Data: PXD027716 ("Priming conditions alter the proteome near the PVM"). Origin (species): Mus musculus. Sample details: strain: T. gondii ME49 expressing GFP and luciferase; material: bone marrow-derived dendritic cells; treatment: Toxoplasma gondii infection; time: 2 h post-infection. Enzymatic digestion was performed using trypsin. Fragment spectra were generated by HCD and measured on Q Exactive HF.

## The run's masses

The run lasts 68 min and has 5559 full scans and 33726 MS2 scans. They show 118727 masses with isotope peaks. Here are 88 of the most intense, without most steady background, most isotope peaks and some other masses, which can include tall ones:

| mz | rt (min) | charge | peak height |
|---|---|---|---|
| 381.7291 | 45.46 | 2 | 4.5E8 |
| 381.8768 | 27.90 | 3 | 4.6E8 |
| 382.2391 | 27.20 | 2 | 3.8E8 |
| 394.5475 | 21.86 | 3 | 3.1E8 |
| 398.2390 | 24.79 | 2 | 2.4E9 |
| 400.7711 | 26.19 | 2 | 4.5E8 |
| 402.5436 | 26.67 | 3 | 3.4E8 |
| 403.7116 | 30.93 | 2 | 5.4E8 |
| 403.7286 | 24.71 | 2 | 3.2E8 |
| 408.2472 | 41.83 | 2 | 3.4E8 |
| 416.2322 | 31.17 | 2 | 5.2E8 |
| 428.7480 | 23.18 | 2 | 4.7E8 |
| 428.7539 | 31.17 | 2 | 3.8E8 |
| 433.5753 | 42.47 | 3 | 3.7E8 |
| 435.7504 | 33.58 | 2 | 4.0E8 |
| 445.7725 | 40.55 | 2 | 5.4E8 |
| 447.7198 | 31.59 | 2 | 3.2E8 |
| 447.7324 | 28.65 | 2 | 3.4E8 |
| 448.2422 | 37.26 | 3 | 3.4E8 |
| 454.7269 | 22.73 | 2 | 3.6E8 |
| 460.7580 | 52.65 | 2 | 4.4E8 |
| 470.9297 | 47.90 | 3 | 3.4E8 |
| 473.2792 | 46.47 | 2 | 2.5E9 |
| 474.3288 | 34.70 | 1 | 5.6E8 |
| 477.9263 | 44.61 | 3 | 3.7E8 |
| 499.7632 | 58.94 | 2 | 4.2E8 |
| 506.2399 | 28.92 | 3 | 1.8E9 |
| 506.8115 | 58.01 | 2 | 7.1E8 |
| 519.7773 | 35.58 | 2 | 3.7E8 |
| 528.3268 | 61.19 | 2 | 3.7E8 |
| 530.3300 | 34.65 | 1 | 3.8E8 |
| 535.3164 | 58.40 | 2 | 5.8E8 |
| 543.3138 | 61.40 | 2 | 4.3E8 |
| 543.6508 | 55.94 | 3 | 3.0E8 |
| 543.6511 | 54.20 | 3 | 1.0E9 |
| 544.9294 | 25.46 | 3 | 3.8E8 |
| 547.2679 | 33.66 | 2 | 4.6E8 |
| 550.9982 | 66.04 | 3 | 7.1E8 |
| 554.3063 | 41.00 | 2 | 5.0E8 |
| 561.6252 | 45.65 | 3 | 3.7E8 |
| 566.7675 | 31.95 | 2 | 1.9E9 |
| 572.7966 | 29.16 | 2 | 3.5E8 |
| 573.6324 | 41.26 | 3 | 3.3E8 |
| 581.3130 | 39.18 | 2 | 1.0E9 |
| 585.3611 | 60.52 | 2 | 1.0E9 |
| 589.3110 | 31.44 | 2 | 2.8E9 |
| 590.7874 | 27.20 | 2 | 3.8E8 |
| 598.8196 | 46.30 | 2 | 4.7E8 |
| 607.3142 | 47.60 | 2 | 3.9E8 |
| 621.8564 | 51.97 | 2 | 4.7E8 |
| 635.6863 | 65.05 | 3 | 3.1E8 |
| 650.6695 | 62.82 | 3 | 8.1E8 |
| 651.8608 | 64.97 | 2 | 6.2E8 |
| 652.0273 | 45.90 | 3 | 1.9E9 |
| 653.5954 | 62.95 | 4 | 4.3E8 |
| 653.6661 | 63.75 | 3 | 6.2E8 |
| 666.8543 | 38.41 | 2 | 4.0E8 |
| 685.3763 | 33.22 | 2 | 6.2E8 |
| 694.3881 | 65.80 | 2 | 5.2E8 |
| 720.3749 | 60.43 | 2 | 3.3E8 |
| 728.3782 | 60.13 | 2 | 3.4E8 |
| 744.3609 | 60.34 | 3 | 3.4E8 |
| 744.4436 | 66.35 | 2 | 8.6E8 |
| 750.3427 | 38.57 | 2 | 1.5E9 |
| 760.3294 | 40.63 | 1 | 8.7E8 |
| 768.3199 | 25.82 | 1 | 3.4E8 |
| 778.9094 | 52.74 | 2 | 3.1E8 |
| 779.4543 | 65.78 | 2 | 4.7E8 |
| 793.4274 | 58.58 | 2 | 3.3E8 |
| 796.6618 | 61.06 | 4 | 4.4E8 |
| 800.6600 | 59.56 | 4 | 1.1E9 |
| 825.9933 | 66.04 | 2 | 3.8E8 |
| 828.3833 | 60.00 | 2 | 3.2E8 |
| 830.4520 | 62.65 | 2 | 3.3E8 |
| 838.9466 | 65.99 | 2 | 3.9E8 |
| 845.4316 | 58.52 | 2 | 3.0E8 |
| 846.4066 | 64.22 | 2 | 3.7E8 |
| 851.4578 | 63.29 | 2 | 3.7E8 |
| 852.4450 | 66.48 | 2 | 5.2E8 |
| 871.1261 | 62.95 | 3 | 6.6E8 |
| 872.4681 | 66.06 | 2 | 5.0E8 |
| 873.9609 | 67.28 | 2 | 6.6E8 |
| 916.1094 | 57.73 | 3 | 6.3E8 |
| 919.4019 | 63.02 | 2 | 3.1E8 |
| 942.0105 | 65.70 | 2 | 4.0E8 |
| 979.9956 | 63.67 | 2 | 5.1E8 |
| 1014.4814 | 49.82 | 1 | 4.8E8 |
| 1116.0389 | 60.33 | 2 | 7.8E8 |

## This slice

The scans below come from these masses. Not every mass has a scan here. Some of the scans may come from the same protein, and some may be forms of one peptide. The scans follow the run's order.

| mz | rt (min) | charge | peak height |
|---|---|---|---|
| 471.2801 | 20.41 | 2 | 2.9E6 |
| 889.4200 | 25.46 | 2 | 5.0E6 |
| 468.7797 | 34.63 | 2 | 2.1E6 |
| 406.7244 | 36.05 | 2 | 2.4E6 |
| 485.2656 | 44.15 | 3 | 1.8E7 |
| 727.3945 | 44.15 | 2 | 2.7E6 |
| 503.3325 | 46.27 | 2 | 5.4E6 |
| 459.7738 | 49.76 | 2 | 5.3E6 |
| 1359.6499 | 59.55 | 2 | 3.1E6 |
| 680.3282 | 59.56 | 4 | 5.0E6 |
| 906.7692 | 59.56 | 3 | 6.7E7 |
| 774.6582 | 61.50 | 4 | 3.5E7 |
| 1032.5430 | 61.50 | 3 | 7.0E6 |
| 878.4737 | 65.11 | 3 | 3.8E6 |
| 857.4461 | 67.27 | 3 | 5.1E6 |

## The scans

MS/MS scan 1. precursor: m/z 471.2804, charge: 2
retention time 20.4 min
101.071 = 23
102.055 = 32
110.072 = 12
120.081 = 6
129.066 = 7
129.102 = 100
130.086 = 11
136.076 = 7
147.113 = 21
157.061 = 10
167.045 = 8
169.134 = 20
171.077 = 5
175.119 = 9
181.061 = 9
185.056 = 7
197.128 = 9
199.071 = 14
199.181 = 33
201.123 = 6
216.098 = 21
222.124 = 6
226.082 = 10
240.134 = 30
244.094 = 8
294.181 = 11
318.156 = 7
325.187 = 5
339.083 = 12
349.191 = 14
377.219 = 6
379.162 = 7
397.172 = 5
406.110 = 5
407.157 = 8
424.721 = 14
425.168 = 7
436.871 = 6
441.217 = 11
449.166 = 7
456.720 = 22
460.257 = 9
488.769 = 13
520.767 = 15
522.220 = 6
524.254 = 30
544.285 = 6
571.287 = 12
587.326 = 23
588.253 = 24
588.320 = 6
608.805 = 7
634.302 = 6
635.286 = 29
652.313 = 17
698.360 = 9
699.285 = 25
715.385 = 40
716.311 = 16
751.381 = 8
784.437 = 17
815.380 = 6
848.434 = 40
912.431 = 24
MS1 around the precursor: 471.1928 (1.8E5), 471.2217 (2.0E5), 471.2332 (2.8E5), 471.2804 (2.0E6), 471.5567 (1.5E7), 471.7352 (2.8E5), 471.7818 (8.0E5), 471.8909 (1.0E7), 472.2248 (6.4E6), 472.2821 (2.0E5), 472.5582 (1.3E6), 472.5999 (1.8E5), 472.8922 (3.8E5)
Peak identities:
ion	m/z
y1	175.119
y5	587.326
y6	715.385
y6-NH3	698.360
a2	199.181
Imm-Q	101.071
Match: LIQGQVQR, 0.90
Source protein: 3'-5' exoribonuclease HELZ2 (Helz2, E9QAM5)
Probable second peptide in the scan: NEEKPVQM[Oxidation]M[Oxidation]FK, charge 3, m/z 471.56; its peaks: y1 147.113, b2 244.094, y2 294.181, y3 441.217, y4 588.253, y5 716.311, y6 815.380, y7 912.431

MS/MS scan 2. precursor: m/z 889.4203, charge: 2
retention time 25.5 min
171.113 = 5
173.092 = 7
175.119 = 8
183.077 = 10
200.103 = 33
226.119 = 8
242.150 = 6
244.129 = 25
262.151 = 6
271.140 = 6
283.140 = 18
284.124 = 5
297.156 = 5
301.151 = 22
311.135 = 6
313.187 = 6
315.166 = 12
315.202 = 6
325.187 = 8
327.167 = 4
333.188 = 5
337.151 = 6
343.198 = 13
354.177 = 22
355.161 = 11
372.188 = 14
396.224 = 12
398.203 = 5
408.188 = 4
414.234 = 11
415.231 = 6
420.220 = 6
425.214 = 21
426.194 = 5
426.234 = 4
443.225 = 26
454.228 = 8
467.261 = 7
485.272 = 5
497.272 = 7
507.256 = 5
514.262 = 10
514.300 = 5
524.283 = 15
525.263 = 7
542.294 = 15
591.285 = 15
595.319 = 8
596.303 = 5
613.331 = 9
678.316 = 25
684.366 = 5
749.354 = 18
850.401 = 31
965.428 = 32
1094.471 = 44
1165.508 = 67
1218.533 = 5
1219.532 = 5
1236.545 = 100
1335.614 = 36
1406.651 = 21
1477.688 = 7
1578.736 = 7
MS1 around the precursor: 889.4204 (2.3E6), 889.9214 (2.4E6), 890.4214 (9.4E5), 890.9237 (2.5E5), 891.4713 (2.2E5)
Peak identities:
ion	m/z
y1	175.119
y2	262.151
y3	333.188
y4	420.220
y6	591.285
y7	678.316
y8	749.354
y9	850.401
y10	965.428
y11	1094.471
y12	1165.508
y13	1236.545
y14	1335.614
y15	1406.651
y16	1477.688
y17	1578.736
b2	200.103
b3	301.151
b4	372.188
b5	443.225
b6	542.294
b7	613.331
b8	684.366
y13-H2O	1218.533
b2-NH3	183.077
b3-H2O	283.140
b3-NH3	284.124
b4-H2O	354.177
b4-NH3	355.161
b5-H2O	425.214
b5-NH3	426.194
b6-H2O	524.283
b6-NH3	525.263
b7-H2O	595.319
b7-NH3	596.303
a5	415.231
a6	514.300
internal AV	171.113
internal TA	173.092
internal TAA-H2O	226.119
internal AAV	242.150
internal TAA	244.129
internal AAVA	313.187
internal TAAV	343.198
y13-H2O iso1	1219.532
Match: AQTAAVAAEDTASGNSASR, 0.98
Source protein: 3'-5' exoribonuclease HELZ2 (Helz2, E9QAM5)

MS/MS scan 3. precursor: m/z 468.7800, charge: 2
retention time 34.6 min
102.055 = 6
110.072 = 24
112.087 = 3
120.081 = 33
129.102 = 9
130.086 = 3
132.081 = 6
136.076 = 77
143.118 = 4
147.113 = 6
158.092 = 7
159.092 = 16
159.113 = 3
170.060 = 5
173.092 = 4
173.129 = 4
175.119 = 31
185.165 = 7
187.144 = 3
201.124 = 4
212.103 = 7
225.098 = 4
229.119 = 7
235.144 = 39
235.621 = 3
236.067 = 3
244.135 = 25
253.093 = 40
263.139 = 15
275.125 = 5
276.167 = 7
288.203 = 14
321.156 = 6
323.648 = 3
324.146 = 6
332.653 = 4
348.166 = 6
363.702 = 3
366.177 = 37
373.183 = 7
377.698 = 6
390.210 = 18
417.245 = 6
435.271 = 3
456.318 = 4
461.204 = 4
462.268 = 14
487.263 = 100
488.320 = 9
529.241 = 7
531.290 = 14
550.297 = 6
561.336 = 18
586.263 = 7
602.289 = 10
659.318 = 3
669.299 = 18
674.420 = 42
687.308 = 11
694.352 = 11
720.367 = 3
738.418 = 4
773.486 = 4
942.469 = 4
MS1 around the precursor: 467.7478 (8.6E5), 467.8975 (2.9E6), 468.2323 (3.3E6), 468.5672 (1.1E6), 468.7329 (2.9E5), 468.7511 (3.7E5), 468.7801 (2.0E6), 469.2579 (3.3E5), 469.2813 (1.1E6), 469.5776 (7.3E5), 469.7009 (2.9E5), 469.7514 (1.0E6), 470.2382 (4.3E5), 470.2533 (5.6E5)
Peak identities:
ion	m/z
y1	175.119
y4	462.268
y5	561.336
y6	674.420
y7	773.486
b2	263.139
y1-NH3	158.092
a2	235.144
Imm-R-NH3	112.087
Imm-Y	136.076
Match: YVIVSTVR, 0.99
Source protein: 3'-5' exoribonuclease HELZ2 (Helz2, E9QAM5)
Probable second peptide in the scan: DHLYGTLDPNTR, charge 3, m/z 467.90; its peaks: b2 253.093, y2 276.167, b3 366.177, y3 390.210, y4 487.263, b4 529.241, b5 586.263, y5 602.289, b6 687.308

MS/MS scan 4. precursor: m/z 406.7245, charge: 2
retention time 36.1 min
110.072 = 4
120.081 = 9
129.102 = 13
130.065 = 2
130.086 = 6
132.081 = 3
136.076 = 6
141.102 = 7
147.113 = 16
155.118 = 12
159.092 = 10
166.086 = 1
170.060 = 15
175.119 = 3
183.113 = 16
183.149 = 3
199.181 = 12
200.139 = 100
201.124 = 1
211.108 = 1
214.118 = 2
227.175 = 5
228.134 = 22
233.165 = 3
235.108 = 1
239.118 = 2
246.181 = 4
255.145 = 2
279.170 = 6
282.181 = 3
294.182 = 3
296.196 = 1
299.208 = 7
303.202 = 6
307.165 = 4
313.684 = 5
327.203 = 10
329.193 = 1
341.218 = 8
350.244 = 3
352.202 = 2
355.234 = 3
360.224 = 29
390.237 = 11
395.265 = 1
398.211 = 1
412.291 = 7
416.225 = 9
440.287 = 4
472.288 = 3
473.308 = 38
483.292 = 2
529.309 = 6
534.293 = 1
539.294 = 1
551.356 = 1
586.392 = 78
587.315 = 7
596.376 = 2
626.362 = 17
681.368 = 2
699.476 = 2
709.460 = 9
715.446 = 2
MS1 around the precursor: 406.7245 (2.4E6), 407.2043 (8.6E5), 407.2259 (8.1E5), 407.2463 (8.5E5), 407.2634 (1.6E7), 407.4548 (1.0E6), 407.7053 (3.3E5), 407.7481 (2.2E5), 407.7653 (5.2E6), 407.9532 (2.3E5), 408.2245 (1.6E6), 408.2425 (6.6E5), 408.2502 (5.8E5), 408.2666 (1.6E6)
Peak identities:
ion	m/z
y1	175.119
y3	329.193
y4	416.225
y5	529.309
y6	626.362
y6++	313.684
y2-NH3	255.145
p-NH3++	398.211
Imm-W	159.092
Match: WPISGPR, 0.90
Source protein: 3'-5' exoribonuclease HELZ2 (Helz2, E9QAM5)
Probable second peptide in the scan: NIILGGVK, charge 2, m/z 407.26; its peaks: y1 147.113, b2 228.134, y2 246.181, y3 303.202, b3 341.218, y4 360.224, y5 473.308, y6 586.392, y7 699.476

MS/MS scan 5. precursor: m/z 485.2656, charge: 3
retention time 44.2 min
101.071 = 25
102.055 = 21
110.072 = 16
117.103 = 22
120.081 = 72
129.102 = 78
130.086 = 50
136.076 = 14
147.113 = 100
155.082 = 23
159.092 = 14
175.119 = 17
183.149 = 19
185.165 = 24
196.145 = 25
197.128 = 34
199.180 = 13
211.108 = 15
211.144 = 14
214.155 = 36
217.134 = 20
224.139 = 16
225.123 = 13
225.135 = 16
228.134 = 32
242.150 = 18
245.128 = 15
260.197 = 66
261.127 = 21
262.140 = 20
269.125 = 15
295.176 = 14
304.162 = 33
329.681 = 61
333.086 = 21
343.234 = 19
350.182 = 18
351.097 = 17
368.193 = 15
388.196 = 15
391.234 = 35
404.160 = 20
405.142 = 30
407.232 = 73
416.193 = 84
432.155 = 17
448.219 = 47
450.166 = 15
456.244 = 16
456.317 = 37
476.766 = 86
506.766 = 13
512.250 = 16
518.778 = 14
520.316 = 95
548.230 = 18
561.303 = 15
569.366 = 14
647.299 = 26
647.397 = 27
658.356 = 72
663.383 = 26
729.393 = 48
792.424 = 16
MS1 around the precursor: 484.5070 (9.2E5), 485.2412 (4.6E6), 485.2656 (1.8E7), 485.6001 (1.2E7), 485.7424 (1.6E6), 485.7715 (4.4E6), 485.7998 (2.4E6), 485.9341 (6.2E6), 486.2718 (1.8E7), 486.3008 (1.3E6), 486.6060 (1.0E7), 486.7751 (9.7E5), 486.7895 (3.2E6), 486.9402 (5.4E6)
Peak identities:
ion	m/z
y1	147.113
y2	260.197
y5	647.397
y7++	456.244
y8++	506.766
b2	228.134
y1-H2O	129.102
y1-NH3	130.086
b2-NH3	211.108
Imm-Q	101.071
Imm-H	110.072
Match: VQLTTC[Trioxidation]IHHIIK, 0.85
Source protein: Importin-7 (Ipo7, Q9EPL8)

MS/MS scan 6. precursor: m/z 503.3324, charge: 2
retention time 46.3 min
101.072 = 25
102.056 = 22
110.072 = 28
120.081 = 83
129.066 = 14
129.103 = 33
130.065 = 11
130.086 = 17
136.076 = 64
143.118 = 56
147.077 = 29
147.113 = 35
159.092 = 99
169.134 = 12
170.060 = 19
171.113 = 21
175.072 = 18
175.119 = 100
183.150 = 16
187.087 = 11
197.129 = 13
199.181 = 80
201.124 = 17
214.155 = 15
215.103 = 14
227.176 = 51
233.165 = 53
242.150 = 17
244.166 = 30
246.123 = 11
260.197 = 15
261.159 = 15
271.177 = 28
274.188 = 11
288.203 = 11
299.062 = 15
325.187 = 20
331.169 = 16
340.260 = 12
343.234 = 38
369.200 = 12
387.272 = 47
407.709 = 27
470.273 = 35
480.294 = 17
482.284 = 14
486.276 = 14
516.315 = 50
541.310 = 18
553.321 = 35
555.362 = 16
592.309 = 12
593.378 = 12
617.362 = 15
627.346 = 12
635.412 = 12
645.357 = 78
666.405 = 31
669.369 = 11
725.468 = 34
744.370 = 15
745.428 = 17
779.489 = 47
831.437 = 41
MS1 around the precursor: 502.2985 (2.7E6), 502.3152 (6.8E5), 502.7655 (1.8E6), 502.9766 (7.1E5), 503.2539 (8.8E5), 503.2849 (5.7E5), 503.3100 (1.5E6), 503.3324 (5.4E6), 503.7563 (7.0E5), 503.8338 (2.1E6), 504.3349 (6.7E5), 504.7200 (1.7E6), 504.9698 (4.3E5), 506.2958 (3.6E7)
Peak identities:
ion	m/z
y1	175.119
y3	369.200
y4	482.284
y5	553.321
y6	666.405
y7	779.489
b2	227.176
b3	340.260
a2	199.181
internal ALG	242.150
Imm-H	110.072
Match: LILLALGHR, 0.99
Source protein: 3'-5' exoribonuclease HELZ2 (Helz2, E9QAM5)
Probable second peptide in the scan: SSWEELVR, charge 2, m/z 503.25; its peaks: b2 175.072, y2 274.188, y3 387.272, y4 516.315, y5 645.357, y6 831.437

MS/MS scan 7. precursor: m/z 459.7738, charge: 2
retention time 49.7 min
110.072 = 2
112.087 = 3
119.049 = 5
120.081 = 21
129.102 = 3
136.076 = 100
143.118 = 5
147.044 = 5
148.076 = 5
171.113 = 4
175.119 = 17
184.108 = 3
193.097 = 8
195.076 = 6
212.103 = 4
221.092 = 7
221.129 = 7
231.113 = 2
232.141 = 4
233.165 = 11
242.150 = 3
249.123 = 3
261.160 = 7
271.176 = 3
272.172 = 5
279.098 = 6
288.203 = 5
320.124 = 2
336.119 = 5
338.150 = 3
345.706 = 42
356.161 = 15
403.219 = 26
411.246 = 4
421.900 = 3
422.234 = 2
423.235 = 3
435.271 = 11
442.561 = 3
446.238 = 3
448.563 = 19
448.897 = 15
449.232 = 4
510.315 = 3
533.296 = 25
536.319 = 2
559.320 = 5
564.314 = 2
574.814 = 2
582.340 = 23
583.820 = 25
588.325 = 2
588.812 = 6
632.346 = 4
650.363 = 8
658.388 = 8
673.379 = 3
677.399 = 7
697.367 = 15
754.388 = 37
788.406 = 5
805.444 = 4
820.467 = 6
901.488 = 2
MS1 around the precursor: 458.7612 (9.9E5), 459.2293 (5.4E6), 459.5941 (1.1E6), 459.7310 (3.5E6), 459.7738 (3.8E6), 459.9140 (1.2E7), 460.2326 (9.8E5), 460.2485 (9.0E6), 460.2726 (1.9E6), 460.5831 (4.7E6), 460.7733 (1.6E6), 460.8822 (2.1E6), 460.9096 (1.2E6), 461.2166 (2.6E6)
Peak identities:
ion	m/z
y1	175.119
y2	232.141
y4	446.238
y5	559.320
y6	658.388
b2	261.160
a2	233.165
Imm-R-NH3	112.087
Imm-F	120.081
Match: LFVLVDGR, 0.90
Source protein: Ras and Rab interactor 3 (Rin3, P59729)
Probable second peptide in the scan: YGDFFIR, charge 2, m/z 459.23; its peaks: b2 221.092, y2 288.203, b3 336.119, y3 435.271, y4 582.340, y5 697.367, y6 754.388

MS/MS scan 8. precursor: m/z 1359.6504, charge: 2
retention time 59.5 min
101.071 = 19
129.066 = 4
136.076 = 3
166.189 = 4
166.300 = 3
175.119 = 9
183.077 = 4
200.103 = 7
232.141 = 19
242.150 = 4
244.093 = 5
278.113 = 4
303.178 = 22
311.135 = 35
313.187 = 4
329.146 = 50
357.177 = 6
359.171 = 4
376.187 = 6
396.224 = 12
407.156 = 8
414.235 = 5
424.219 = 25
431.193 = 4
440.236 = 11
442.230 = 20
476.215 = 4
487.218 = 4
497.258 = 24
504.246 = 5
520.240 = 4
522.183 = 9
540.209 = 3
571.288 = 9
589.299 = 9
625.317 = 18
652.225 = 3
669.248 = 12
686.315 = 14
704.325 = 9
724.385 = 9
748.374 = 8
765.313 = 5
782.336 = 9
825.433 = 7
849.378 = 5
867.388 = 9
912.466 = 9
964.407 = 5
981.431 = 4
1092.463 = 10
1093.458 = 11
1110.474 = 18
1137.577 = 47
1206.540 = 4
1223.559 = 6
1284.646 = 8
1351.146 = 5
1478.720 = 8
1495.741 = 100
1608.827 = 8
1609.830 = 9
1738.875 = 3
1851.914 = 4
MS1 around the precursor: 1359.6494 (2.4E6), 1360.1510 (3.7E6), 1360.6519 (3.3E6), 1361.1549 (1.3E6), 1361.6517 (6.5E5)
Peak identities:
ion	m/z
y1	175.119
y2	232.141
y3	303.178
y4	440.236
y5	497.258
y6	625.317
y7	724.385
y8	825.433
y9	912.466
y11	1137.577
y12	1284.646
y14	1495.741
y14++	748.374
y15	1608.827
y17	1851.914
b3	329.146
b4	442.230
b5	589.299
b6	704.325
b7	867.388
b8	981.431
b9	1110.474
b10	1223.559
y14-NH3	1478.720
b2-H2O	183.077
b3-H2O	311.135
b4-H2O	424.219
b5-H2O	571.288
b6-H2O	686.315
b7-H2O	849.378
b8-NH3	964.407
b9-H2O	1092.463
b10-NH3	1206.540
a4	414.235
p-NH3++	1351.146
internal AG	129.066
internal AQ	200.103
internal QI	242.150
internal NE	244.093
internal YN	278.113
internal AQI	313.187
internal NEI	357.177
internal PNF	359.171
internal IFD	376.187
internal YNE	407.156
internal QIFD	504.246
internal YNEI	520.240
internal DYNE	522.183
internal FDYN	540.209
Imm-Q	101.071
Imm-Y	136.076
b9-H2O iso1	1093.458
y15 iso1	1609.830
Match: EAQIFDYNEIPNFPQSTVQGHAGR, 0.99
Source protein: Purine nucleoside phosphorylase (Pnp, P23492)

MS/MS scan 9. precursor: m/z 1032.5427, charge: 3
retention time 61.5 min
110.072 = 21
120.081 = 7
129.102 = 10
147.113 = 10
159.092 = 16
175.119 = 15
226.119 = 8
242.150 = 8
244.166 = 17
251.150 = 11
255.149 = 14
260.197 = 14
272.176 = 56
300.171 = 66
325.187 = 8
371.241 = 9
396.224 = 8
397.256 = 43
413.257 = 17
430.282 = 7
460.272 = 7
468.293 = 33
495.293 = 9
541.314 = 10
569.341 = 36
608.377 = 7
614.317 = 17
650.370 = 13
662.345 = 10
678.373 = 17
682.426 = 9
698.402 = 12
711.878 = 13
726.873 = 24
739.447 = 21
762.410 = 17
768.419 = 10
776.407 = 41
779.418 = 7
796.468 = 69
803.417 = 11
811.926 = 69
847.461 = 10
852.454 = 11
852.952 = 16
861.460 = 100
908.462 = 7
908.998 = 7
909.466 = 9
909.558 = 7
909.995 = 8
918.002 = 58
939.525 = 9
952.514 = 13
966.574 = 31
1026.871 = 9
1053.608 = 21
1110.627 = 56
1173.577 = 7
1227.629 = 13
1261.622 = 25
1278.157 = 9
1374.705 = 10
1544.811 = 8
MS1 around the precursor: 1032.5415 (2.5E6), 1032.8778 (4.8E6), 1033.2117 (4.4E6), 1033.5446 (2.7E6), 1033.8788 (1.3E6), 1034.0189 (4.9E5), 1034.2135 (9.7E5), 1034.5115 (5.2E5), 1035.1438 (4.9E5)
Peak identities:
ion	m/z
y1	147.113
y2	260.197
y3	397.256
y4	468.293
y5	569.341
y6	682.426
y7	739.447
y8	796.468
y9	909.558
y10	966.574
y11	1053.608
y12	1110.627
y13	1261.622
y14	1374.705
y16	1544.811
y24++	1278.157
b2	300.171
b3	413.257
b4	541.314
b5	678.373
b6	779.418
b7	908.462
b9	1227.629
b9++	614.317
b11++	726.873
b12++	776.407
b13++	811.926
b14++	861.460
b15++	918.002
y1-H2O	129.102
b13-NH3++	803.417
b14-H2O++	852.454
b14-NH3++	852.952
b15-H2O++	908.998
a2	272.176
p-NH3+++	1026.871
internal PQ	226.119
internal LQ	242.150
internal HL	251.150
internal PQV	325.187
internal PQVA	396.224
internal PQVAV	495.293
internal PQVAVI	608.377
Imm-H	110.072
Imm-W	159.092
Match: WLLQHTEYRPQVAVIC[Trioxidation]GSGLGGLTAHLK, 0.90
Source protein: Purine nucleoside phosphorylase (Pnp, P23492)

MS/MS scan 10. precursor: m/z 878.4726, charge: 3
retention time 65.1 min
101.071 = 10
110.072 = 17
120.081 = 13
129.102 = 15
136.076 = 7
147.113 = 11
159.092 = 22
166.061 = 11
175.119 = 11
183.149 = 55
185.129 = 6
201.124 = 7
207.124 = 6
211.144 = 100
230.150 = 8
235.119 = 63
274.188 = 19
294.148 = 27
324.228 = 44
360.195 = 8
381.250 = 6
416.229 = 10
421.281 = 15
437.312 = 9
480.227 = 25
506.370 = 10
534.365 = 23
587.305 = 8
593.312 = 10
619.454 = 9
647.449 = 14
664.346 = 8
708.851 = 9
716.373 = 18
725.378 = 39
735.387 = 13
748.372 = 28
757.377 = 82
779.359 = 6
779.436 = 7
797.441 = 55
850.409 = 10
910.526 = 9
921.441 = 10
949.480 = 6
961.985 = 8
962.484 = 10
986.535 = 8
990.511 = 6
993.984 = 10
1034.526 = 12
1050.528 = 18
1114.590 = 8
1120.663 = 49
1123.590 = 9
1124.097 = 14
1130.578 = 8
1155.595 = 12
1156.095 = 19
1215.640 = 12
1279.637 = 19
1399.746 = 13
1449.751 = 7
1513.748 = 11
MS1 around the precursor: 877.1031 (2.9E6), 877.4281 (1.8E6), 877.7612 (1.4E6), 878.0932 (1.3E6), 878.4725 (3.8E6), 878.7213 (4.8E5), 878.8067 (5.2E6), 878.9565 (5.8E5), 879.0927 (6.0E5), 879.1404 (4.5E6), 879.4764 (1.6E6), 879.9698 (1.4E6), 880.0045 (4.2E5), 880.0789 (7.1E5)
Peak identities:
ion	m/z
y1	147.113
y2	294.148
y3	480.227
y4	593.312
y5	664.346
y6	735.387
y7	850.409
y8	949.480
y9	1050.528
y11	1279.637
y12++	708.851
y13	1513.748
y13++	757.377
y18++	993.984
y21++	1155.595
b2	211.144
b3	324.228
b4	421.281
b5	534.365
b6	647.449
b11	1120.663
y1-H2O	129.102
y2-CH4SO	230.150
y3-CH4SO	416.229
y9-CH4SO	986.535
y10-CH4SO	1114.590
y11-CH4SO	1215.640
y13-CH4SO	1449.751
y13-CH4SO++	725.378
y13-H2O++	748.372
y18-CH4SO++	961.985
y21-CH4SO++	1123.590
a2	183.149
a5	506.370
a6	619.454
internal AL	185.129
internal SL	201.124
internal PH-CO	207.124
internal PH	235.119
internal PLLG	381.250
internal LPLL	437.312
Imm-Q	101.071
Imm-H	110.072
Imm-W	159.092
y18-CH4SO++ iso1	962.484
y21-CH4SO++ iso1	1124.097
y21++ iso1	1156.095
Match: LPLPLLGTSLDPHTQTVDAALWM[Oxidation]K, 0.98
Source protein: 3'-5' exoribonuclease HELZ2 (Helz2, E9QAM5)

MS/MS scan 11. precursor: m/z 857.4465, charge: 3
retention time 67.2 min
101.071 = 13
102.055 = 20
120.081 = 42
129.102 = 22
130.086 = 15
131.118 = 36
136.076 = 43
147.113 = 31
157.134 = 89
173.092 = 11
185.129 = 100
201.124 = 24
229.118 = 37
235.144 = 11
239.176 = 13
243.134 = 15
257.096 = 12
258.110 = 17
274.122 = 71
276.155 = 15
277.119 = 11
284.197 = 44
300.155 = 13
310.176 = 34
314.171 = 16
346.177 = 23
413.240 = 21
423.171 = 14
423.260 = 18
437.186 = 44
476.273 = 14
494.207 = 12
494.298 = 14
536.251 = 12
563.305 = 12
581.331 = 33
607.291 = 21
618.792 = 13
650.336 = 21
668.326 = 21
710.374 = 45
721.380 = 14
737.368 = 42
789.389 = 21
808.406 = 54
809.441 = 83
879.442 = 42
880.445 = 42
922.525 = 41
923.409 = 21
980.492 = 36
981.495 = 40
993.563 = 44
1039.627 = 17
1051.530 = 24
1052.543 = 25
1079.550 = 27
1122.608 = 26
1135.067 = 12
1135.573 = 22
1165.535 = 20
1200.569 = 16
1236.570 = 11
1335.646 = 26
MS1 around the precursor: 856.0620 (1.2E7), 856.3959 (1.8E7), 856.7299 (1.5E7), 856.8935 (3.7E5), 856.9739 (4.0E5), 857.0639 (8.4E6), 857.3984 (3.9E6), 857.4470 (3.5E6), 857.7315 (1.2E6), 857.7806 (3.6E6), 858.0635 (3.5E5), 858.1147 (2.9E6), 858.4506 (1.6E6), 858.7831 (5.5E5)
Peak identities:
ion	m/z
y1	147.113
y2	310.176
y3	423.260
y4	494.298
y5	581.331
y6	710.374
y7	809.441
y8	922.525
y9	993.563
y10	1122.608
y17++	980.492
y19++	1079.550
b2	185.129
b3	284.197
b4	413.240
b12	1335.646
b12++	668.326
b14++	789.389
y1-H2O	129.102
y1-NH3	130.086
y20-H2O++	1135.067
a2	157.134
internal VE-CO	201.124
internal VE	229.118
internal EL	243.134
internal LEA	314.171
Imm-E	102.055
Imm-Y	136.076
y20-H2O++ iso1	1135.573
Match: ALVEPTLHSEEELEAIVESALYK, 0.99
Source protein: Ras and Rab interactor 3 (Rin3, P59729)
Probable second peptide in the scan: LC[Carbamidomethyl]YVALDFEQEM[Oxidation]ATAASSSSLEK, charge 3, m/z 856.06; its peaks: b2 274.122, y2 276.155, b3 437.186, y4 476.273, b4 536.251, y5 563.305, b5 607.291, y6 650.336, y7 737.368, y8 808.406, y9 879.442, y11 1051.530

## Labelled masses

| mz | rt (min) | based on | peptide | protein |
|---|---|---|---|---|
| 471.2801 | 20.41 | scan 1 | LIQGQVQR | Helz2 |
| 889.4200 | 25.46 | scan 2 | AQTAAVAAEDTASGNSASR | Helz2 |
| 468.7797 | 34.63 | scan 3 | YVIVSTVR | Helz2 |
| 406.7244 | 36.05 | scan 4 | WPISGPR | Helz2 |
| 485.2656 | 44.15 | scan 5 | VQLTTC[Trioxidation]IHHIIK | Ipo7 |
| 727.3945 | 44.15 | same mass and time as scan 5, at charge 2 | VQLTTC[Trioxidation]IHHIIK | Ipo7 |
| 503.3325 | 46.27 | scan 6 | LILLALGHR | Helz2 |
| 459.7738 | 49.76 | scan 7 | LFVLVDGR | Rin3 |
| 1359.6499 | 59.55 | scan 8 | EAQIFDYNEIPNFPQSTVQGHAGR | Pnp |
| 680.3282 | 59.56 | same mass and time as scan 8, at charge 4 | EAQIFDYNEIPNFPQSTVQGHAGR | Pnp |
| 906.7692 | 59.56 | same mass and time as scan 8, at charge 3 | EAQIFDYNEIPNFPQSTVQGHAGR | Pnp |
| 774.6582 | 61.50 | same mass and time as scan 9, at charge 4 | WLLQHTEYRPQVAVIC[Trioxidation]GSGLGGLTAHLK | Pnp |
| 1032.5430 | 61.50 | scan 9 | WLLQHTEYRPQVAVIC[Trioxidation]GSGLGGLTAHLK | Pnp |
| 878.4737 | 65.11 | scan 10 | LPLPLLGTSLDPHTQTVDAALWM[Oxidation]K | Helz2 |
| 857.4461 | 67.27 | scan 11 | ALVEPTLHSEEELEAIVESALYK | Rin3 |

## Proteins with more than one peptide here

- Scans 1, 2, 3, 4, 6 and 10: 6 peptides of 3'-5' exoribonuclease HELZ2 (Helz2, E9QAM5). These scans cover residues 1252-1270, 1475-1482, 1917-1925, 2038-2061, 2368-2374 and 2856-2863 of its 2947 residues.
- Scans 7 and 11: 2 peptides of Ras and Rab interactor 3 (Rin3, P59729). These scans cover residues 660-682 and 920-927 of its 980 residues.
- Scans 8 and 9: 2 peptides of Purine nucleoside phosphorylase (Pnp, P23492). These scans cover residues 16-67 of its 289 residues.